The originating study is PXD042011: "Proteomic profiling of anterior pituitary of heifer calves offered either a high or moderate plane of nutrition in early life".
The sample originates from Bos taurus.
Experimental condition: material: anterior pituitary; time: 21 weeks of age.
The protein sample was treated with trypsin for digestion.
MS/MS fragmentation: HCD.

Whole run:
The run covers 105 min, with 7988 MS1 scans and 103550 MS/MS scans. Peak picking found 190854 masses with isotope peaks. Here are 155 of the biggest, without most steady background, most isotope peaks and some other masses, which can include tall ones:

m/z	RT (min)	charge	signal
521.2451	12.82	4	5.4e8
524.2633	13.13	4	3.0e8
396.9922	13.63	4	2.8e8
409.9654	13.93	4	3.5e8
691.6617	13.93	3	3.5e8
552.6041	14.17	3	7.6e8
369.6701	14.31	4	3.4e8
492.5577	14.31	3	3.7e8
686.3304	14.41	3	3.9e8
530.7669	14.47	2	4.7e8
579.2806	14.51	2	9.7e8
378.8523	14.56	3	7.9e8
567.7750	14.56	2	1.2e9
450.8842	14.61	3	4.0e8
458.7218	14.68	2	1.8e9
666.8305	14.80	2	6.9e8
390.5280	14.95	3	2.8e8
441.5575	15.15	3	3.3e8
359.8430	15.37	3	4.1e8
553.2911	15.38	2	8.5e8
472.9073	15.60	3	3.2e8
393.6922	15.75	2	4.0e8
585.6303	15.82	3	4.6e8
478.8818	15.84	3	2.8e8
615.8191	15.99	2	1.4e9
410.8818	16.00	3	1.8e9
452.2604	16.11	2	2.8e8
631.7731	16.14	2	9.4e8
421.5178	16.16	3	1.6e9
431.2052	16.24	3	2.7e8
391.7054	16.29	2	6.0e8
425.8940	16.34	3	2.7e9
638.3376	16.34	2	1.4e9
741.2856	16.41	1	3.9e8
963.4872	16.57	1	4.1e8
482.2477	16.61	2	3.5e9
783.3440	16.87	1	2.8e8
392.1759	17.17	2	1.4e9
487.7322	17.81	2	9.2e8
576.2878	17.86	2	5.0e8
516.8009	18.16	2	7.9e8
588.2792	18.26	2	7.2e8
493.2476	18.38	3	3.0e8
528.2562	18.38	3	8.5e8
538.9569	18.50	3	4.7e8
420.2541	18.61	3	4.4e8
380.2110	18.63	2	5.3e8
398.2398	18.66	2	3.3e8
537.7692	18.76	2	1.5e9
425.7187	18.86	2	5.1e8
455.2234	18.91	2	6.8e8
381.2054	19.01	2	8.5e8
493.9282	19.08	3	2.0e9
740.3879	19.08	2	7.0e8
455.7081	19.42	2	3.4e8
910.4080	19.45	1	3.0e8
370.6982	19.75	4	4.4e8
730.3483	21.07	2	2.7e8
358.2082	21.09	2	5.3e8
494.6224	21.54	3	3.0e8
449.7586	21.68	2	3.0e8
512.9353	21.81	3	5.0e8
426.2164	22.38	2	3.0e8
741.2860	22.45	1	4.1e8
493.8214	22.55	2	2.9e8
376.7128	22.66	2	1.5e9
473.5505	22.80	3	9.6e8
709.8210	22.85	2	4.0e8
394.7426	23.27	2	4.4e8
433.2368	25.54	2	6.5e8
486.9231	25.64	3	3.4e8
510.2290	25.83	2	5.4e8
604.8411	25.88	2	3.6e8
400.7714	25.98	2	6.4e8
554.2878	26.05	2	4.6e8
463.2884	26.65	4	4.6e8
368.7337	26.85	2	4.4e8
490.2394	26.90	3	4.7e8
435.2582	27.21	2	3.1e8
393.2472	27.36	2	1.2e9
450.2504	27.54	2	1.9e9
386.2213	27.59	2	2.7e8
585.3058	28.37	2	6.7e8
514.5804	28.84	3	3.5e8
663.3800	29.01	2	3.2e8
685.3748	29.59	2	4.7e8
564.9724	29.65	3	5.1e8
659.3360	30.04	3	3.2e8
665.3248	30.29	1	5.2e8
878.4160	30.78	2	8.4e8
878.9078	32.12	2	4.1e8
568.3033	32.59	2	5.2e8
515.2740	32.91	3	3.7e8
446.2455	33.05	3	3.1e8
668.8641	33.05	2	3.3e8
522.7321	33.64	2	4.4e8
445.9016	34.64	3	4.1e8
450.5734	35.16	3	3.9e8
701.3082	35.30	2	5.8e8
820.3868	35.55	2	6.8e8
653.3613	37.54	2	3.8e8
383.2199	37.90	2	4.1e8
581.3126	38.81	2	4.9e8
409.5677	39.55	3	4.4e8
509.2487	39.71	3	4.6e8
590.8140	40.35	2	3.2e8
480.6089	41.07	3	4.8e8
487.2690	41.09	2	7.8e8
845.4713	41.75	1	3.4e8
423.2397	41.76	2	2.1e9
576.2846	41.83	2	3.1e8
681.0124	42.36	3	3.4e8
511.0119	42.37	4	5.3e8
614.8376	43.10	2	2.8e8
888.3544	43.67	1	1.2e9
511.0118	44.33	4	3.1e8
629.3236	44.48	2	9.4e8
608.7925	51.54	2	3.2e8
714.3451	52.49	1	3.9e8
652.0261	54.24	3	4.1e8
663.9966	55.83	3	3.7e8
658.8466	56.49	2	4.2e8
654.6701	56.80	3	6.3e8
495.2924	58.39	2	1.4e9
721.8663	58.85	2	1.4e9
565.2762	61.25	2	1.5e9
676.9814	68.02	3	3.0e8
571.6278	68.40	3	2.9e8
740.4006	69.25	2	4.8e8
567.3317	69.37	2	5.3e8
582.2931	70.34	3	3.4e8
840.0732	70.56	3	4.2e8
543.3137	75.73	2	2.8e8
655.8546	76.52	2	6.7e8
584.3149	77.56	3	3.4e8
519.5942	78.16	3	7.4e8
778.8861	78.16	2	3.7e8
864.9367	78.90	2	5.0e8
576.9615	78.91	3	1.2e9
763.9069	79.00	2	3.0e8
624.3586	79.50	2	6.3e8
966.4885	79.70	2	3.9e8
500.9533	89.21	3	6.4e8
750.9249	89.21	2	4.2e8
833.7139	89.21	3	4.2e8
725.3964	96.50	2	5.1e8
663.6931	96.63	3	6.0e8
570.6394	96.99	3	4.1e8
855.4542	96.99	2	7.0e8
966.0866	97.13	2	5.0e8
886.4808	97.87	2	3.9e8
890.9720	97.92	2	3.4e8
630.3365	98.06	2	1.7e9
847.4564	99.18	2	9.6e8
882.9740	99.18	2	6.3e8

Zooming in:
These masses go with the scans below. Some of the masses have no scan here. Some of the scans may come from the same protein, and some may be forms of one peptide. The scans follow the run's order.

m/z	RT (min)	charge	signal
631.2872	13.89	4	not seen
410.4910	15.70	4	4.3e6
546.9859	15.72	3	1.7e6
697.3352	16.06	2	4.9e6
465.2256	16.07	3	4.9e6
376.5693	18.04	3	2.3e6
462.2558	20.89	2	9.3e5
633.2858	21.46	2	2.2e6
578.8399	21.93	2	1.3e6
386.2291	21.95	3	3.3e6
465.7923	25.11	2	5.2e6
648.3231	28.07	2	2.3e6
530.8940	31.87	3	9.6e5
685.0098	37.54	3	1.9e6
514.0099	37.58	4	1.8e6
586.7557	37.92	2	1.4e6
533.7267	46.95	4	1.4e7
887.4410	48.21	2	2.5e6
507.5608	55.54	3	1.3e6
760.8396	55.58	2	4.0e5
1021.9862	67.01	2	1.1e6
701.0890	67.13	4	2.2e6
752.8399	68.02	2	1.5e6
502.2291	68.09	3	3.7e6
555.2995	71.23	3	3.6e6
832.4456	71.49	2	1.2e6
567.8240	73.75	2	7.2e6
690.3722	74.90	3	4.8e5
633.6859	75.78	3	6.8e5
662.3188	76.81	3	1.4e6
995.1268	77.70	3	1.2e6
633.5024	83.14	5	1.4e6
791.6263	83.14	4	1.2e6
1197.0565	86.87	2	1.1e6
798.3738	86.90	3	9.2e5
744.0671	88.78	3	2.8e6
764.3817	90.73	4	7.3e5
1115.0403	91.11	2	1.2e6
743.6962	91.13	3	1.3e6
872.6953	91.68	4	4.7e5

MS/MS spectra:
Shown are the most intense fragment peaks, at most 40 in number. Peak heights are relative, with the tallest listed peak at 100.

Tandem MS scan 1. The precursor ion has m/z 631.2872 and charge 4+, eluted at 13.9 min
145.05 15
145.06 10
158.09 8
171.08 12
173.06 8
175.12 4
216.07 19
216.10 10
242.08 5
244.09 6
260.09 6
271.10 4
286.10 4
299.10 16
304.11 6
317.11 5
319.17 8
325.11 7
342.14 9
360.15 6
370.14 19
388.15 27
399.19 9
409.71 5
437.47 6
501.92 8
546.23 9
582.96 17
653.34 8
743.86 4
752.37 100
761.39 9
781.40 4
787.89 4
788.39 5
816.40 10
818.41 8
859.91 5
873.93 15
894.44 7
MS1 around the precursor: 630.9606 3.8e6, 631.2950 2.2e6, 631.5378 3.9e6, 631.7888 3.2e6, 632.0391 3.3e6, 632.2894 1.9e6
Candidate: AADEDWDSELDDDLLGEDLLSGK isolated at M+1
Estimated probability: 45%
Matched peaks: 409.71: y8++ | 761.39: y7+ | 816.40: y15++ | 818.41: y8+ | 859.91: y16++

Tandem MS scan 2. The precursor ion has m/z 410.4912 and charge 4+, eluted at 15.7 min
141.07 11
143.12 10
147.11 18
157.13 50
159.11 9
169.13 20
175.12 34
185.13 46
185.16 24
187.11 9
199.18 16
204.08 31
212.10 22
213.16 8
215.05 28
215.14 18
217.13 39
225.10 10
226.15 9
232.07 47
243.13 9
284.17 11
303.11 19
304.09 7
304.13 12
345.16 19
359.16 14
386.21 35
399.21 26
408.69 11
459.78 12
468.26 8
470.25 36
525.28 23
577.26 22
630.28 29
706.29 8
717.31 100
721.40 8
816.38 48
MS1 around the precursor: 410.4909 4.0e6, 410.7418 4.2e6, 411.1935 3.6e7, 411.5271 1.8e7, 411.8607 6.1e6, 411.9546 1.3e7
Candidate: RTQPPPKLPVGPSHK
Estimated probability: 90%
Matched peaks: 147.11: y1+ | 284.17: y2+ | 386.21: b3+ | 459.78: b8++ | 468.26: y4+ | 525.28: y5+ | 721.40: y7+

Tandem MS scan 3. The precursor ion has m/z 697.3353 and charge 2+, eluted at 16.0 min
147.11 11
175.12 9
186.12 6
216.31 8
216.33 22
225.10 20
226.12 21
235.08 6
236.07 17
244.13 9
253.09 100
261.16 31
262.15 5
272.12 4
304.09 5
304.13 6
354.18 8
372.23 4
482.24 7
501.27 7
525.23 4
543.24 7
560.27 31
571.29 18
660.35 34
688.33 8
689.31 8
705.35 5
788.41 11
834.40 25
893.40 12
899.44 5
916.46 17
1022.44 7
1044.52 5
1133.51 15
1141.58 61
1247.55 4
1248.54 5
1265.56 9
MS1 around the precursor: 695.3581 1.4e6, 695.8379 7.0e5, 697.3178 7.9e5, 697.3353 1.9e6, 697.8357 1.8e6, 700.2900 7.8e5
Candidate: KGSVEGFEPSDNK
Estimated probability: 99%
Matched peaks: 147.11: y1+ | 186.12: b2+ | 244.13: y2-NH3+ | 261.16: y2+ | 372.23: b4+ | 501.27: b5+ | 543.24: y5-NH3+ | 560.27: y5+ | 688.33: precursor-H2O++ | 689.31: y6+ | 705.35: b7+ | 834.40: b8+ | 893.40: y8+ | 1022.44: y9+ | 1133.51: b11+ | 1247.55: b12+ | 1248.54: y12-NH3+ | 1265.56: y12+

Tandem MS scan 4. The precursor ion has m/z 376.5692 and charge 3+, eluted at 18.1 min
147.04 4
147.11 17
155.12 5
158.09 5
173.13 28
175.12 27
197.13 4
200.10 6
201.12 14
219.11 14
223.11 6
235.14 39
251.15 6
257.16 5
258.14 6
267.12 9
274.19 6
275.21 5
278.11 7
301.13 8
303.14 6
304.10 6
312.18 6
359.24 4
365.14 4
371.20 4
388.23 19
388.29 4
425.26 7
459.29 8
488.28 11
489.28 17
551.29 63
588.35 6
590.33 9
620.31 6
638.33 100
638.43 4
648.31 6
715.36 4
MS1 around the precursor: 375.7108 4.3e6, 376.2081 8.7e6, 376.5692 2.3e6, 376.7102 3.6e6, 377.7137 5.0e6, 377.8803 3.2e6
Candidate: VYVQHLLKK
Estimated probability: 90%
Matched peaks: 147.11: y1+ | 235.14: a2+ | 275.21: y2+ | 388.29: y3+ | 638.43: y5+

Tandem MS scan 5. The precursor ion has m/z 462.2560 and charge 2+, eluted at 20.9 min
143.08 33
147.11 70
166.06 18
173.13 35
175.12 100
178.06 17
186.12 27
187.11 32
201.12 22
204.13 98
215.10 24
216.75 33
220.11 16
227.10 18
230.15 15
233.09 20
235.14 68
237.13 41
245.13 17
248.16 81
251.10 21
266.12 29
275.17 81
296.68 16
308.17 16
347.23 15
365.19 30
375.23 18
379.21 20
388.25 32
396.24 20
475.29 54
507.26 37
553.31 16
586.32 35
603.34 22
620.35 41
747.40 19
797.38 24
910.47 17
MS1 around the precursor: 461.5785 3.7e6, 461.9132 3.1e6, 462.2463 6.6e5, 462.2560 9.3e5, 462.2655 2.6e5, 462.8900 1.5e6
Candidate: LGHGALAER
Estimated probability: 50%
Matched peaks: 175.12: y1+ | 308.17: b3+ | 365.19: b4+ | 620.35: b7+

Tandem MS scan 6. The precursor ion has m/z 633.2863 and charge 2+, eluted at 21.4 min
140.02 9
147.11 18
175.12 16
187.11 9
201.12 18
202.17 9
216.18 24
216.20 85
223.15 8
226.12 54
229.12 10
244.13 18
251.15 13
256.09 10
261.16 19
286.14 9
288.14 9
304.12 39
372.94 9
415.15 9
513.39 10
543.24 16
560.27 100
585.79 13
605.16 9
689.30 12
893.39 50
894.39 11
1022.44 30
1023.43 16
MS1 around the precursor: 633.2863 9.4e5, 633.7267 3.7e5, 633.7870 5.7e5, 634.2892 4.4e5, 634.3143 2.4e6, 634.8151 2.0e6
Compared with scan 3, the neutral mass is about 128.10 Da lighter. The peaks in common include scan 3's y1+, y2+, y5+, y8+ and y9+. Moved by the same mass: that scan's b4+ to 244.13 (b3+ here).
Candidate: GSVEGFEPSDNK
Estimated probability: 99%
Matched peaks: 147.11: y1+ | 187.11: SV internal | 201.12: VE-CO internal | 226.12: b3-H2O+ | 229.12: VE internal | 244.13: b3+ | 261.16: y2+ | 286.14: VEG internal | 543.24: y5-NH3+ | 560.27: y5+ | 893.39: y8+ | 1022.44: y9+

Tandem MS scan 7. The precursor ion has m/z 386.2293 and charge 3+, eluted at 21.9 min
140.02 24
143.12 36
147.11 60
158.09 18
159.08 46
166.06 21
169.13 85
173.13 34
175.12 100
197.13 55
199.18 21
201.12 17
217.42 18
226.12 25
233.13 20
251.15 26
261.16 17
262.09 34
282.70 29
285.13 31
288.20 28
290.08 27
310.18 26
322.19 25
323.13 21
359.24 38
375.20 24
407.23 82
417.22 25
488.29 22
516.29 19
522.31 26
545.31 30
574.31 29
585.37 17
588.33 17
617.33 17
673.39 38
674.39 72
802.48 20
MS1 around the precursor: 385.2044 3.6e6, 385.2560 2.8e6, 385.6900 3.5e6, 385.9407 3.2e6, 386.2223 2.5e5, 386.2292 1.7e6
Candidate: SAPVKPGIPYK
Estimated probability: 99%
Matched peaks: 147.11: y1+ | 159.08: b2+ | 310.18: y2+ | 407.23: y3+ | 674.39: y6+ | 802.48: y7+

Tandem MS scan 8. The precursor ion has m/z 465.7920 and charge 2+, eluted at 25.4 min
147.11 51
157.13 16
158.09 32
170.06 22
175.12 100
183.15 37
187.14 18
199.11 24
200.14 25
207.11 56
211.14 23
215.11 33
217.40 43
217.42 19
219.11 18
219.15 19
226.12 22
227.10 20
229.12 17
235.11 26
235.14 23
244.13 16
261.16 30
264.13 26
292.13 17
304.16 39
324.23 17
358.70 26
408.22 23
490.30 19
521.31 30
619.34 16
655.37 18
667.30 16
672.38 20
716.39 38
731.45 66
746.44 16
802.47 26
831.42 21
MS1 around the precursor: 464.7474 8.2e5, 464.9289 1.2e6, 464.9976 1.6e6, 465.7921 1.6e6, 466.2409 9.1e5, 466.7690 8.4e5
Candidate: KAPILFNK
Estimated probability: 99%
Matched peaks: 147.11: y1+ | 200.14: b2+ | 244.13: y2-NH3+ | 261.16: y2+ | 324.23: PIL internal | 408.22: y3+ | 521.31: y4+ | 731.45: y6+ | 802.47: y7+
Likely also present: LTPETLTR, 2+, precursor 465.77. Ions: 175.12: y1+ | 490.30: y4+ | 619.34: y5+ | 655.37: b6+ | 716.39: y6+

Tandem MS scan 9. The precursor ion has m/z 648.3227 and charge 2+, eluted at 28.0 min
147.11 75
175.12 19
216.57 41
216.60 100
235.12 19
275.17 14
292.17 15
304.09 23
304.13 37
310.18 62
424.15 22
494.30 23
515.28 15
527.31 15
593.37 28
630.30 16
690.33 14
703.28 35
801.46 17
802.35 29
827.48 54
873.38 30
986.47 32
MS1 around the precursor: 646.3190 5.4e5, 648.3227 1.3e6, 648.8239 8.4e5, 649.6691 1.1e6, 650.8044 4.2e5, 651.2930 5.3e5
Candidate: [-17.0265]-QENNPHVALYK
Estimated probability: 99%
Matched peaks: 147.11: y1+ | 235.12: PH internal | 292.17: y2-H2O+ | 310.18: y2+ | 494.30: y4+ | 593.37: y5+ | 703.28: b6+ | 802.35: b7+ | 827.48: y7+ | 873.38: b8+ | 986.47: b9+

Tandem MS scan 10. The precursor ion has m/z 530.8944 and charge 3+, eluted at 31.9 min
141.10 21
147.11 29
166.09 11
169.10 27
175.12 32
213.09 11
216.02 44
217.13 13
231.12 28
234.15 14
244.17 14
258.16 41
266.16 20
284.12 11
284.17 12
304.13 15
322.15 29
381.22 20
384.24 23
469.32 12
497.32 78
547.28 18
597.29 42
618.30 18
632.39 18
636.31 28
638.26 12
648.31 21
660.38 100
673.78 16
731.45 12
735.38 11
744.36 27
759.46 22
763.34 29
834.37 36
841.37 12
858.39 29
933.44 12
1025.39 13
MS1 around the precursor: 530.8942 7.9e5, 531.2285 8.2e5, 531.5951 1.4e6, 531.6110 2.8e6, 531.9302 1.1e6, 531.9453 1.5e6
Candidate: FPAMSDAYDRDM[+15.9949]R
Estimated probability: 80%
Competing matches: FPAM[+15.9949]SDAYDRDMR (10%)
Same sequence; the site is what is uncertain.
Matched peaks (best match): 175.12: y1+ | 217.13: a2+ | 258.16: y2-CH4SO+ | 322.15: y2+ | 638.26: y10++ | 673.78: y11++
Likely also present: KHPDASVNFSEFSK, 3+, precursor 531.60. Ions: 147.11: y1+ | 234.15: y2+ | 266.16: b2+ | 381.22: y3+ | 597.29: y5+ | 636.31: b6+ | 735.38: b7+ | 744.36: y6+ | 858.39: y7+

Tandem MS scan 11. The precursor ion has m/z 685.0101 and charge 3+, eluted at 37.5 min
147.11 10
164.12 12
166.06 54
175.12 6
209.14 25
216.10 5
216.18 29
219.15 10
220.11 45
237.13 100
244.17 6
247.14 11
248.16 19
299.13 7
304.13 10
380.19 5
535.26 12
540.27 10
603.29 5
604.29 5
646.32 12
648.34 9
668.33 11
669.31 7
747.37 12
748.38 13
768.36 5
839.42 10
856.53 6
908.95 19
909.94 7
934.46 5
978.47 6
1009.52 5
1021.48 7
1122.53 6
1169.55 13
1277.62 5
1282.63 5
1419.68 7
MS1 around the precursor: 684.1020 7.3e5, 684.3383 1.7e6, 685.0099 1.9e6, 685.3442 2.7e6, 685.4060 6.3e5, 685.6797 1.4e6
Candidate: VHPNSVHIC[+57.0215]AVAVEYETK
Estimated probability: 99%
Matched peaks: 147.11: y1+ | 209.14: a2+ | 237.13: b2+ | 248.16: y2+ | 299.13: PNS internal | 535.26: b5+ | 540.27: y4+ | 648.34: PNSVHI internal | 669.31: y5+ | 748.38: b14-H2O++ | 768.36: y6+ | 839.42: y7+ | 908.95: y16++ | 1009.52: y9+ | 1169.55: y10+ | 1282.63: y11+ | 1419.68: y12+

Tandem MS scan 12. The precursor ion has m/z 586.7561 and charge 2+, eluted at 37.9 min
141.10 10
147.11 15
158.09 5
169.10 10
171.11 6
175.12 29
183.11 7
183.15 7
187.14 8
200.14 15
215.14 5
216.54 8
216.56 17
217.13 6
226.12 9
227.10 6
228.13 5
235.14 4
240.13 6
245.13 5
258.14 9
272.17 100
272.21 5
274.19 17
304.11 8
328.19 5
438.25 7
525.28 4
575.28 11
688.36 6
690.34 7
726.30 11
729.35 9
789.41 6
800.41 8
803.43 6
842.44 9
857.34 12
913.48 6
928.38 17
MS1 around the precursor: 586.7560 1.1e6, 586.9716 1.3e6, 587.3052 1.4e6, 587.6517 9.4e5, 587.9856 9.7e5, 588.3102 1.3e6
Candidate: FPAMSDAYDR
Estimated probability: 90%
Matched peaks: 158.09: y1-NH3+ | 175.12: y1+ | 217.13: a2+ | 245.13: b2+ | 726.30: y6+ | 857.34: y7+ | 928.38: y8+
Likely also present: NIDRTELQTITSDPR, 3+, precursor 586.97. Ions: 228.13: b2+ | 272.17: y2+ | 575.28: y5+ | 729.35: b6+ | 789.41: y7+ | 842.44: b7+

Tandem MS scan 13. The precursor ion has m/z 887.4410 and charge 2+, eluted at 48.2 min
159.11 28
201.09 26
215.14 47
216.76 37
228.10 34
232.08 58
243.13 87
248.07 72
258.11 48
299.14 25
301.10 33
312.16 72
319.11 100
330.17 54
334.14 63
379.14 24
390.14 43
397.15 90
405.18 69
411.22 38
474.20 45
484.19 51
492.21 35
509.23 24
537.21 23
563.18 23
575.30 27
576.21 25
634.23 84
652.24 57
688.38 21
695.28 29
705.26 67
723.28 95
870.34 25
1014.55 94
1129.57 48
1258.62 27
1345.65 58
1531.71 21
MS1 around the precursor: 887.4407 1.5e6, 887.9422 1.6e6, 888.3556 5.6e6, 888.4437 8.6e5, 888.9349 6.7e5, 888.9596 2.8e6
Candidate: LESVSEDPTQLAEVEK
Estimated probability: 99%
Matched peaks: 215.14: a2+ | 243.13: b2+ | 312.16: b3-H2O+ | 330.17: b3+ | 411.22: b4-H2O+ | 575.30: y5+ | 688.38: y6+ | 1014.55: y9+ | 1129.57: y10+ | 1258.62: y11+ | 1345.65: y12+

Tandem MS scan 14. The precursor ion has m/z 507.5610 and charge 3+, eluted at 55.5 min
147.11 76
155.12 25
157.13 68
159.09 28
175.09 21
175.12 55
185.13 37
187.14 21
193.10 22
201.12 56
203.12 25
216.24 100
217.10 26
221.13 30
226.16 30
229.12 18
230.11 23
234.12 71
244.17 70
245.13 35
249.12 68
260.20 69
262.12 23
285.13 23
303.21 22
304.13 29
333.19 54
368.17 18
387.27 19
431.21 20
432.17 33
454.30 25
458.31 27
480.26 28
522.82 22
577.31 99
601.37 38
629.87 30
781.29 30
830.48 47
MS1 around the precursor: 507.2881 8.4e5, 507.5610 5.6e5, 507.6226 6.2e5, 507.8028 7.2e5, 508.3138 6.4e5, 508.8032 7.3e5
Candidate: FHM[+15.9949]YEGYPFWK
Estimated probability: 99%
Matched peaks: 147.11: y1+ | 159.09: imm. W | 285.13: b2+ | 333.19: y2+ | 368.17: b3-CH4SO+ | 431.21: PFW internal | 432.17: b3+ | 480.26: y3+ | 577.31: y4+ | 781.29: b6+

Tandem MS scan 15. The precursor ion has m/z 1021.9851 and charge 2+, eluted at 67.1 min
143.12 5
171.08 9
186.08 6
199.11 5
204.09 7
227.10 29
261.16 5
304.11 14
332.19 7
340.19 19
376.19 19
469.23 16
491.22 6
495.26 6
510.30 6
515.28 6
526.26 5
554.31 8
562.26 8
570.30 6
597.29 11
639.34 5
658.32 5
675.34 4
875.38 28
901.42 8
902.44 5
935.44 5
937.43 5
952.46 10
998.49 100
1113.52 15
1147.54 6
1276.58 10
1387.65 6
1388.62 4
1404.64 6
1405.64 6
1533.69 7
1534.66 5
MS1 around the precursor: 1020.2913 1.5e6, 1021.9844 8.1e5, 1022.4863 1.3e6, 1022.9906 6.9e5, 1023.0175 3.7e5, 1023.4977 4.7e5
Candidate: GIPELEQYDPPELADGSGR
Estimated probability: 99%
Matched peaks: 143.12: a2+ | 199.11: PE-CO internal | 227.10: PE internal | 340.19: IPE internal | 376.19: y4+ | 469.23: PELE internal | 491.22: y5+ | 510.30: b5+ | 562.26: y6+ | 597.29: PELEQ internal | 639.34: b6+ | 658.32: y7-NH3+ | 675.34: y7+ | 998.49: y10+ | 1113.52: y11+ | 1276.58: y12+ | 1404.64: y13+ | 1405.64: y13+ iso1 | 1533.69: y14+

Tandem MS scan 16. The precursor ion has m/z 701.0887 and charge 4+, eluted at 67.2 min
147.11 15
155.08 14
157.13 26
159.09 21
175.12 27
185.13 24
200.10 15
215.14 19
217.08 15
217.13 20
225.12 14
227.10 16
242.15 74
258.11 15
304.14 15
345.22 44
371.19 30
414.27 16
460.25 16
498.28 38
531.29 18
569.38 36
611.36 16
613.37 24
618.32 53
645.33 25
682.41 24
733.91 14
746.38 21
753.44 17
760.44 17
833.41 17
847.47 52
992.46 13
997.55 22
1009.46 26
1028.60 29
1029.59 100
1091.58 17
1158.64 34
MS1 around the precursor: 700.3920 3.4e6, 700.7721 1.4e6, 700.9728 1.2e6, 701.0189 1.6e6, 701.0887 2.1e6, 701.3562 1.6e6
Candidate: LASEYNWGGPEPSDKGDPFAALSVHR isolated at M+1
Estimated probability: 90%
Matched peaks: 157.13: a2+ | 159.09: imm. W | 175.12: y1+ | 185.13: b2+ | 498.28: y4+ | 611.36: y5+ | 682.41: y6+ | 753.44: y7+ | 997.55: y9+

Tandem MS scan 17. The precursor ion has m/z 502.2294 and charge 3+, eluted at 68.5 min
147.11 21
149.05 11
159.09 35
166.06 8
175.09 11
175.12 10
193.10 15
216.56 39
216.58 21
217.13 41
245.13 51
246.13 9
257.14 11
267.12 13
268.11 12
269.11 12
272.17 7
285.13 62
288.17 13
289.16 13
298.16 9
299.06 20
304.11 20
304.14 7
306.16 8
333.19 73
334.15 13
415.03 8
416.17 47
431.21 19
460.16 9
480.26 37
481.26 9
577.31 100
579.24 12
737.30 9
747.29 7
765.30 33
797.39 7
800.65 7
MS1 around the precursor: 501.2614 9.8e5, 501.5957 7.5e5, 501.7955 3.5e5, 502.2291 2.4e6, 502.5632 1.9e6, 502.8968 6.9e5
Relative to scan 14, this peptide measures about 15.99 Da lighter. The peaks in common include that scan's b2+, y1+, y2+, y3+ and y4+. Shifted by that mass: scan 14's b3+ to 416.17, b6+ to 765.30.
Candidate: FHMYEGYPFWK
Estimated probability: 99%
Matched peaks: 147.11: y1+ | 159.09: imm. W | 217.13: PF-CO internal | 245.13: PF internal | 257.14: a2+ | 269.11: HM internal | 285.13: b2+ | 289.16: y4++ | 306.16: FW-CO internal | 333.19: y2+ | 334.15: FW internal | 416.17: b3+ | 431.21: PFW internal | 480.26: y3+ | 577.31: y4+ | 579.24: b4+ | 747.29: b6-H2O+ | 765.30: b6+ | 797.39: y6+

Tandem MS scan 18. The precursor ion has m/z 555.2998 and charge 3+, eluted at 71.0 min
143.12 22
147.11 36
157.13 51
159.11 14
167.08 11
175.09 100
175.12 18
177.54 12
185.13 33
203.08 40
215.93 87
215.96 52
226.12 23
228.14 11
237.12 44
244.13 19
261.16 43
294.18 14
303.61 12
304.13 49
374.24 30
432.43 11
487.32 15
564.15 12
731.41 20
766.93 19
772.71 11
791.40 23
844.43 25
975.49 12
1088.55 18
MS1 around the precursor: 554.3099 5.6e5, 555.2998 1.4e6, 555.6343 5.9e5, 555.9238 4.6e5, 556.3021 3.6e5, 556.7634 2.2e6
Candidate: MAALDREVQYLLNK
Estimated probability: 90%
Matched peaks: 147.11: y1+ | 175.09: a2+ | 203.08: b2+ | 244.13: y2-NH3+ | 261.16: y2+ | 374.24: y3+ | 487.32: y4+ | 731.41: y12++ | 766.93: y13++

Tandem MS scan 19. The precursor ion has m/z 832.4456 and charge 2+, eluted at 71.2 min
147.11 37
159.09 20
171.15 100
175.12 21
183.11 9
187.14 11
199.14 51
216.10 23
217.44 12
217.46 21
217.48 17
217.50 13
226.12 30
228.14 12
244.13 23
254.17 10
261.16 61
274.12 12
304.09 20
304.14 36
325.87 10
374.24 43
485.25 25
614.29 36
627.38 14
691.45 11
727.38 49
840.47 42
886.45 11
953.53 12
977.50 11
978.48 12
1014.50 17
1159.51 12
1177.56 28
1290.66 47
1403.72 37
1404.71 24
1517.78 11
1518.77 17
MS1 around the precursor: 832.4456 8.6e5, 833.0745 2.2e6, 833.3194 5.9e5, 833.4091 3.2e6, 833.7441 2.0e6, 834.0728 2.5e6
Same neutral mass as scan 18, at another charge and at about the same time. The peaks in common include that scan's y1+, y2+ and y3+.
Candidate: MAALDREVQYLLNK
Estimated probability: 99%
Matched peaks: 147.11: y1+ | 244.13: y2-NH3+ | 261.16: y2+ | 274.12: b3+ | 374.24: y3+ | 886.45: b8+ | 1014.50: b9+ | 1177.56: b10+ | 1290.66: b11+ | 1403.72: b12+ | 1517.78: b13+

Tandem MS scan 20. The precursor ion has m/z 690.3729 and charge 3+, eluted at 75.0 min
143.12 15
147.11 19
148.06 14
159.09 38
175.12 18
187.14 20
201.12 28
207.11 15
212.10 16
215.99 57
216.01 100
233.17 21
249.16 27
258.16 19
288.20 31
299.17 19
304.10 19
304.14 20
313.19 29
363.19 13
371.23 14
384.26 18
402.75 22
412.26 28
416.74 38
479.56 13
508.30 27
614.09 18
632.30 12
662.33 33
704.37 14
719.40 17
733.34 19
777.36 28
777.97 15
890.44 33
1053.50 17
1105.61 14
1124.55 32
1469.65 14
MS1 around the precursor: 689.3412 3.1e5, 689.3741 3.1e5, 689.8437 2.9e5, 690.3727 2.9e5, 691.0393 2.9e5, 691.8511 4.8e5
Candidate: TLRHPNILAYIDGLETDK
Estimated probability: 99%
Matched peaks: 147.11: y1+ | 187.14: a2+ | 363.19: y3+ | 371.23: b3+ | 412.26: NILA internal | 416.74: b7++ | 508.30: b4+ | 662.33: y6+ | 719.40: b6+ | 777.36: y7+ | 890.44: y8+ | 1053.50: y9+ | 1124.55: y10+

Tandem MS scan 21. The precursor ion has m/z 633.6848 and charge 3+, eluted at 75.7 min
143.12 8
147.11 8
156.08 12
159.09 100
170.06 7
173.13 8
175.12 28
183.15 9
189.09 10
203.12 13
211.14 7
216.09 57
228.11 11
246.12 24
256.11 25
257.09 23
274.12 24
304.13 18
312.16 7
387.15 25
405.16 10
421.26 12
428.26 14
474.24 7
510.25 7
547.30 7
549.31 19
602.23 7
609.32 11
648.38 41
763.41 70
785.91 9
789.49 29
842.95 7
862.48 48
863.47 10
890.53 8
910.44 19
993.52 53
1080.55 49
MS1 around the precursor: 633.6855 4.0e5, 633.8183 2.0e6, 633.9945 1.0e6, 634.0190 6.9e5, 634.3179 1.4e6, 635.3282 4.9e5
Candidate: C[+57.0215]LHVVTEAVTPLGVYLK
Estimated probability: 90%
Matched peaks: 147.11: y1+ | 246.12: a2+ | 256.11: b2-H2O+ | 274.12: b2+ | 510.25: b4+ | 789.49: y7+ | 890.53: y8+ | 910.44: b8+

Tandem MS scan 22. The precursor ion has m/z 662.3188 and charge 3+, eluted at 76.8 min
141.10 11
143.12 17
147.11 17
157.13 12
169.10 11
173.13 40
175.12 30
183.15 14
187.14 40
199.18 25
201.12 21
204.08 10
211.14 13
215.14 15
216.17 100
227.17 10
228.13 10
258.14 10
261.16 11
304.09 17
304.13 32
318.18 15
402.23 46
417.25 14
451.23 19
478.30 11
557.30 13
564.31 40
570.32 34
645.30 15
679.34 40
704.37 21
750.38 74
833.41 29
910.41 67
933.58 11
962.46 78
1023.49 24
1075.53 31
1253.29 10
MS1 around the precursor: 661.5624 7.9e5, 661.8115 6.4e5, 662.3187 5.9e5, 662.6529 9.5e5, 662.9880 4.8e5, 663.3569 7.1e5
Candidate: VTRAEFEELC[+57.0215]ADLFER
Estimated probability: 99%
Matched peaks: 173.13: a2+ | 175.12: y1+ | 201.12: b2+ | 261.16: LF internal | 451.23: y3+ | 557.30: b5+ | 564.31: y4+ | 645.30: b11-NH3++ | 679.34: y5+ | 704.37: b6+ | 750.38: y6+ | 833.41: b7+ | 910.41: y7+ | 962.46: b8+ | 1023.49: y8+ | 1075.53: b9+

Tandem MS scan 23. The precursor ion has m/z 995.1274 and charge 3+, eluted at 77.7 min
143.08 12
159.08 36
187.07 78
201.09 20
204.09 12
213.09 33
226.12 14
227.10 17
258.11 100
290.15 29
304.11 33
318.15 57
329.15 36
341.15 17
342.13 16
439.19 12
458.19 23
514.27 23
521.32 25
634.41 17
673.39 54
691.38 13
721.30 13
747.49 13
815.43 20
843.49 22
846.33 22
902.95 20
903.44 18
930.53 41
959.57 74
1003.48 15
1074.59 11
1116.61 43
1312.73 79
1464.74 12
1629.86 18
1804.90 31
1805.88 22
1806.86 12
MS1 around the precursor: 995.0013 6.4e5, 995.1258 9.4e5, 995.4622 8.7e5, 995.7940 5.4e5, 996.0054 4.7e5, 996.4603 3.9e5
Candidate: no peptide assigned

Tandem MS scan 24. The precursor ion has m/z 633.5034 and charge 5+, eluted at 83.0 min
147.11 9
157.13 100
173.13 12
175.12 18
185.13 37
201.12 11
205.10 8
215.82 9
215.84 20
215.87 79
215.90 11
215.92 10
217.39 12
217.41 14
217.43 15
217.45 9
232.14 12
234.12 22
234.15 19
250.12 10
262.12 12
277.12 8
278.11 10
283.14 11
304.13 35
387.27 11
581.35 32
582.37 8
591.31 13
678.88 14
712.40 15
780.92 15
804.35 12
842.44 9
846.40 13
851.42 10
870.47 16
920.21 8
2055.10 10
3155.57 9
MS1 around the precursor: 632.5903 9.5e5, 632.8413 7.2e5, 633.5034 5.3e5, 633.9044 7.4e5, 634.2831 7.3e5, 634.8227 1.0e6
Candidate: AISPDKDNFYFEVKDDFDFGTMGHVIR
Estimated probability: 60%
Matched peaks: 157.13: a2+ | 175.12: y1+ | 185.13: b2+ | 387.27: y3+ | 581.35: y5+ | 712.40: y6+ | 870.47: y8+

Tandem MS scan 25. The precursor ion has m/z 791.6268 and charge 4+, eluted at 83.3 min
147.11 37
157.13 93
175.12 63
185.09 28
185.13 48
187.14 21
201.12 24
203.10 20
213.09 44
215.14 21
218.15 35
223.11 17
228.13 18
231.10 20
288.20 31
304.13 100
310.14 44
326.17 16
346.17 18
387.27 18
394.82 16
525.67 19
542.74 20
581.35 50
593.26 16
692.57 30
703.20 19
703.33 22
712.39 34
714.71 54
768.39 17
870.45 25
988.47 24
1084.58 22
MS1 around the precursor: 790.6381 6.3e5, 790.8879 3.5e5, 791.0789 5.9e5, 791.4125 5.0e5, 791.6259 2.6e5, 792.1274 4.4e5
Candidate: AISPDKDNFYFEVKDDFDFGTMGHVIR
Estimated probability: 90%
Matched peaks: 157.13: a2+ | 175.12: y1+ | 185.13: b2+ | 288.20: y2+ | 387.27: y3+ | 581.35: y5+ | 712.39: y6+ | 870.45: y8+ | 988.47: b9+

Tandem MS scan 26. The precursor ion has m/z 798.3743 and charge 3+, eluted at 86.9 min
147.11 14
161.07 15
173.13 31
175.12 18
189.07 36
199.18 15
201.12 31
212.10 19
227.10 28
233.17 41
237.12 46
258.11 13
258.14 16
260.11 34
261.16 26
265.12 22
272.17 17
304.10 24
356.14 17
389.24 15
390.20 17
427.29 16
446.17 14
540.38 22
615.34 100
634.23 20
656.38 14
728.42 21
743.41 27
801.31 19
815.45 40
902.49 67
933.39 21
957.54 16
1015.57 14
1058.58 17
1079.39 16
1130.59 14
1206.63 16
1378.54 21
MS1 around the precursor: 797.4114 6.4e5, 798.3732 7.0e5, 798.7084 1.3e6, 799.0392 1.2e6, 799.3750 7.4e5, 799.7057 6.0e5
Candidate: GMAADPEEYDLADLSSLPEIEK
Estimated probability: 99%
Matched peaks: 147.11: y1+ | 161.07: a2+ | 173.13: LS-CO internal | 189.07: b2+ | 201.12: LS internal | 227.10: PE internal | 258.11: AAD internal | 258.14: y2-H2O+ | 260.11: b3+ | 356.14: PEE internal | 389.24: y3+ | 446.17: b5+ | 615.34: y5+ | 634.23: PEEYD internal | 728.42: y6+ | 801.31: b8+ | 815.45: y7+ | 902.49: y8+ | 1015.57: y9+ | 1079.39: b10+ | 1130.59: y10+ | 1378.54: b13+

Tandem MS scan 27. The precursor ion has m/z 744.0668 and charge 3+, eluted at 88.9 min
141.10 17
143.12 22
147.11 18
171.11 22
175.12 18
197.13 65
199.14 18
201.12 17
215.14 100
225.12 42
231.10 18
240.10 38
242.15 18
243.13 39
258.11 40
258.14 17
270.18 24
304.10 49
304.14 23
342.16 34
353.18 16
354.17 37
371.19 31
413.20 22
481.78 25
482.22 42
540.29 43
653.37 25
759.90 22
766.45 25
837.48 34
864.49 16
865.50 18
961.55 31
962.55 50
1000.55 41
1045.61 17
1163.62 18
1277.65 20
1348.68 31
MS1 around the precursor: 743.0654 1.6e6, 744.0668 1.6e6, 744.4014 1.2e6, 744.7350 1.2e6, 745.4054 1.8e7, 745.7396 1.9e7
Candidate: ELEQLVGIANYYALLHQQK
Estimated probability: 99%
Matched peaks: 143.12: GI-CO internal | 147.11: y1+ | 171.11: GI internal | 215.14: a2+ | 225.12: b2-H2O+ | 240.10: EQ-H2O internal | 242.15: QL internal | 243.13: b2+ | 258.11: EQ internal | 258.14: y2-NH3+ | 270.18: LVG internal | 353.18: LEQ-H2O internal | 354.17: b3-H2O+ | 371.19: LEQ internal | 482.22: b4-H2O+ | 540.29: y4+ | 653.37: y5+ | 759.90: y13++ | 766.45: y6+ | 837.48: y7+ | 864.49: b8-H2O+ | 1000.55: y8+ | 1163.62: y9+ | 1277.65: y10+ | 1348.68: y11+

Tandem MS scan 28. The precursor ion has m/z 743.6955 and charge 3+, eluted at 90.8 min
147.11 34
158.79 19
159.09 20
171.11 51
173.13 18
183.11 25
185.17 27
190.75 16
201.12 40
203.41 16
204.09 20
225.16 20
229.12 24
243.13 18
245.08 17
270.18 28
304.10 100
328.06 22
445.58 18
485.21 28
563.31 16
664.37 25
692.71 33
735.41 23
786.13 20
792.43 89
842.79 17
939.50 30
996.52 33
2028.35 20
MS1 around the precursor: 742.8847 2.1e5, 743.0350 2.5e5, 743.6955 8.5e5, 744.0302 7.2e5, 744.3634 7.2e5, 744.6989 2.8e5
Candidate: LSATSTWLEDEGFGATTAMLK
Estimated probability: 90%
Matched peaks: 147.11: y1+ | 159.09: imm. W | 173.13: a2+ | 183.11: b2-H2O+ | 201.12: b2+ | 243.13: LE internal | 245.08: ED internal | 563.31: y5+ | 664.37: y6+ | 735.41: y7+ | 792.43: y8+ | 939.50: y9+ | 996.52: y10+

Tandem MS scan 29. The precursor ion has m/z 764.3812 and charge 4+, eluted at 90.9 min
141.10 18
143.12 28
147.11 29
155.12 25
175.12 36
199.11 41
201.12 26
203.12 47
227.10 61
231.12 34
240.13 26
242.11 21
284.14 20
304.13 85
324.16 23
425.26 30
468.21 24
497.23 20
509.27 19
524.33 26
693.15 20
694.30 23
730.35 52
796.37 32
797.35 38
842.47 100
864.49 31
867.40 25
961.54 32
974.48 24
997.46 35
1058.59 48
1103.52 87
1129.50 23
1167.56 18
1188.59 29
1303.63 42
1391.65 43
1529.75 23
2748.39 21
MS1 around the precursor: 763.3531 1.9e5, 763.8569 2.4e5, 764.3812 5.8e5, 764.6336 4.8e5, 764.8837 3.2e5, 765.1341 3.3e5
Candidate: DPVRDFPFELSPEPPEGSPPGPWVLHR
Estimated probability: 90%
Matched peaks: 175.12: y1+ | 242.11: GSP internal | 324.16: PEP internal | 425.26: y3+ | 468.21: PPEGS internal | 509.27: y14+++ | 524.33: y4+ | 730.35: b6+ | 864.49: y7+ | 961.54: y8+ | 974.48: b8+ | 1058.59: y9+ | 1103.52: b9+ | 1303.63: b11+ | 1529.75: b13+

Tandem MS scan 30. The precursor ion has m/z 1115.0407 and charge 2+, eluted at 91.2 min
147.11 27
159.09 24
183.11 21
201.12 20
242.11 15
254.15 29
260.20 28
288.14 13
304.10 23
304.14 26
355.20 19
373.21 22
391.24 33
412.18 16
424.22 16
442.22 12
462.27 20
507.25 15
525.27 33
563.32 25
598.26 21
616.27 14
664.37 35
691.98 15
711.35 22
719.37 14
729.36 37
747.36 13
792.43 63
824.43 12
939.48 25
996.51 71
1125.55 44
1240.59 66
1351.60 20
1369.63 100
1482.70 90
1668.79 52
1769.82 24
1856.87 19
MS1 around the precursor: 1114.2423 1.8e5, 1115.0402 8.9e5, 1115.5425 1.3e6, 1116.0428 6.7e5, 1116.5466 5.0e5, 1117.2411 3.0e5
The same neutral mass as scan 28, in a different charge state and at about the same time. Recurring here: that scan's b2+, y1+, y5+, y6+, y8+, y9+ and y10+.
Candidate: LSATSTWLEDEGFGATTAMLK
Estimated probability: 99%
Matched peaks: 147.11: y1+ | 159.09: imm. W | 183.11: b2-H2O+ | 201.12: b2+ | 254.15: b3-H2O+ | 260.20: y2+ | 288.14: TW internal | 355.20: b4-H2O+ | 373.21: b4+ | 391.24: y3+ | 442.22: b5-H2O+ | 462.27: y4+ | 563.32: y5+ | 664.37: y6+ | 719.37: a7+ | 729.36: b7-H2O+ | 747.36: b7+ | 792.43: y8+ | 939.48: y9+ | 996.51: y10+ | 1125.55: y11+ | 1240.59: y12+ | 1351.60: y13-H2O+ | 1369.63: y13+ | 1482.70: y14+ | 1668.79: y15+ | 1769.82: y16+ | 1856.87: y17+

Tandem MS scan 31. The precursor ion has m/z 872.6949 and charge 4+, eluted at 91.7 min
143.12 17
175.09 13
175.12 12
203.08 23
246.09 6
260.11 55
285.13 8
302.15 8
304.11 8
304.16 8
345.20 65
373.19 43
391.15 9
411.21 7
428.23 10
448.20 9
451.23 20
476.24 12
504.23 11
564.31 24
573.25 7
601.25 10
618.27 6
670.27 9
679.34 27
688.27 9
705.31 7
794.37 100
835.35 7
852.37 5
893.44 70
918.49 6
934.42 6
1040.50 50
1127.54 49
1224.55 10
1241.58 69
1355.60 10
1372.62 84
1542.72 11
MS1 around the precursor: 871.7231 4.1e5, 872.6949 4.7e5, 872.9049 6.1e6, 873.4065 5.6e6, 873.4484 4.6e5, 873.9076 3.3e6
Candidate: FHYLPFLPTTEDVYDC[+57.0215]KVEHLGLNEPLLK
Estimated probability: 60%
Matched peaks: 285.13: b2+ | 448.20: b3+ | 918.49: b7+ | 1127.54: y19-NH3++

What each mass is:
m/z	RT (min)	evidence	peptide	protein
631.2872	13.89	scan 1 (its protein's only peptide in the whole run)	AADEDWDSELDDDLLGEDLLSGK isolated at M+1 (only a guess)	RBM33, if the peptide is right (rests on one peptide)
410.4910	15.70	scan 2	RTQPPPKLPVGPSHK	NDUFA7
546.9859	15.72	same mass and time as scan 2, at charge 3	RTQPPPKLPVGPSHK	NDUFA7
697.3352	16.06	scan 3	KGSVEGFEPSDNK	SRP14
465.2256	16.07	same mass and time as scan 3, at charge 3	KGSVEGFEPSDNK	SRP14
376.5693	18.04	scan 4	VYVQHLLKK	POR
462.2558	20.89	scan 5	LGHGALAER (only a guess)	PNPT1, if the peptide is right
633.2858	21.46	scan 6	GSVEGFEPSDNK	SRP14
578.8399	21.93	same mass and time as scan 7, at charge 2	SAPVKPGIPYK	NNT
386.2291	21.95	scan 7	SAPVKPGIPYK	NNT
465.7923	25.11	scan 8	KAPILFNK	NNT
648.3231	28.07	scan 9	[-17.0265]-QENNPHVALYK	HYOU1
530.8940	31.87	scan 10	FPAMSDAYDRDM[+15.9949]R (site uncertain)	PNP
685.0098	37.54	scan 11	VHPNSVHIC[+57.0215]AVAVEYETK	POR
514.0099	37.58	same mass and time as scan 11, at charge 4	VHPNSVHIC[+57.0215]AVAVEYETK	POR
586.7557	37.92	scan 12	FPAMSDAYDR	PNP
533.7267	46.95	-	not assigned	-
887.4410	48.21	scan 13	LESVSEDPTQLAEVEK	SCYL1
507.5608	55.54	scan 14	FHM[+15.9949]YEGYPFWK	PNP
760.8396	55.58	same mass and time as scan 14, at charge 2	FHM[+15.9949]YEGYPFWK	PNP
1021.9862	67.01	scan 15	GIPELEQYDPPELADGSGR	SCYL1
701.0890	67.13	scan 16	LASEYNWGGPEPSDKGDPFAALSVHR isolated at M+1	a variant or close relative of SCYL1
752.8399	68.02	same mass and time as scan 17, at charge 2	FHMYEGYPFWK	PNP
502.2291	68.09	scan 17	FHMYEGYPFWK	PNP
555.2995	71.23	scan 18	MAALDREVQYLLNK	HYOU1
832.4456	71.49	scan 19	MAALDREVQYLLNK	HYOU1
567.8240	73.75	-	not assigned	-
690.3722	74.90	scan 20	TLRHPNILAYIDGLETDK	SCYL1
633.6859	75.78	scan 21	C[+57.0215]LHVVTEAVTPLGVYLK	SCYL1
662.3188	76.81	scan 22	VTRAEFEELC[+57.0215]ADLFER	HYOU1
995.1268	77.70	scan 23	not assigned	-
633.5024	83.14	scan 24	AISPDKDNFYFEVKDDFDFGTMGHVIR (uncertain)	NNT, if the peptide is right
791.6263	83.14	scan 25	AISPDKDNFYFEVKDDFDFGTMGHVIR	NNT
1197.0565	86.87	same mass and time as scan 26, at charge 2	GMAADPEEYDLADLSSLPEIEK	POR
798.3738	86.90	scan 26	GMAADPEEYDLADLSSLPEIEK	POR
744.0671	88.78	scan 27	ELEQLVGIANYYALLHQQK	SLC8A2
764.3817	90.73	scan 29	DPVRDFPFELSPEPPEGSPPGPWVLHR	SCYL1
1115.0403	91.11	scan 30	LSATSTWLEDEGFGATTAMLK	HYOU1
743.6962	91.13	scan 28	LSATSTWLEDEGFGATTAMLK	HYOU1
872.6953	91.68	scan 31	FHYLPFLPTTEDVYDC[+57.0215]KVEHLGLNEPLLK (uncertain)	BOLA-DRA, if the peptide is right

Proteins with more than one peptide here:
- Scans 3 and 6: 2 peptides of Signal recognition particle 14 kDa protein (SRP14, A6QQL9). These scans cover residues 43-55 of its 110 residues.
- Scans 4, 11 and 26: 3 peptides of NADPH--cytochrome P450 reductase (POR, Q3SYT8). These scans cover residues 109-130, 464-481 and 603-611 of its 678 residues.
- Scans 7, 8 and 25: 3 peptides of NAD(P) transhydrogenase, mitochondrial (NNT, P11024). These scans cover residues 45-55, 324-331 and 398-424 of its 1086 residues. Scan 24 may belong here too.
- Scans 9, 18, 19, 22, 28 and 30: 4 peptides of Hypoxia up-regulated protein 1 (HYOU1, A0A3Q1MJM1). These scans cover residues 154-164, 390-405, 822-842 and 942-955 of its 1049 residues.
- Scans 10, 12, 14 and 17: 3 peptides of Purine nucleoside phosphorylase (PNP, P55859). These scans cover residues 85-95 and 159-171 of its 289 residues.
- Scans 13, 15, 16, 20, 21 and 29: 6 peptides of N-terminal kinase-like protein (SCYL1, A6QLH6) or of its close relatives.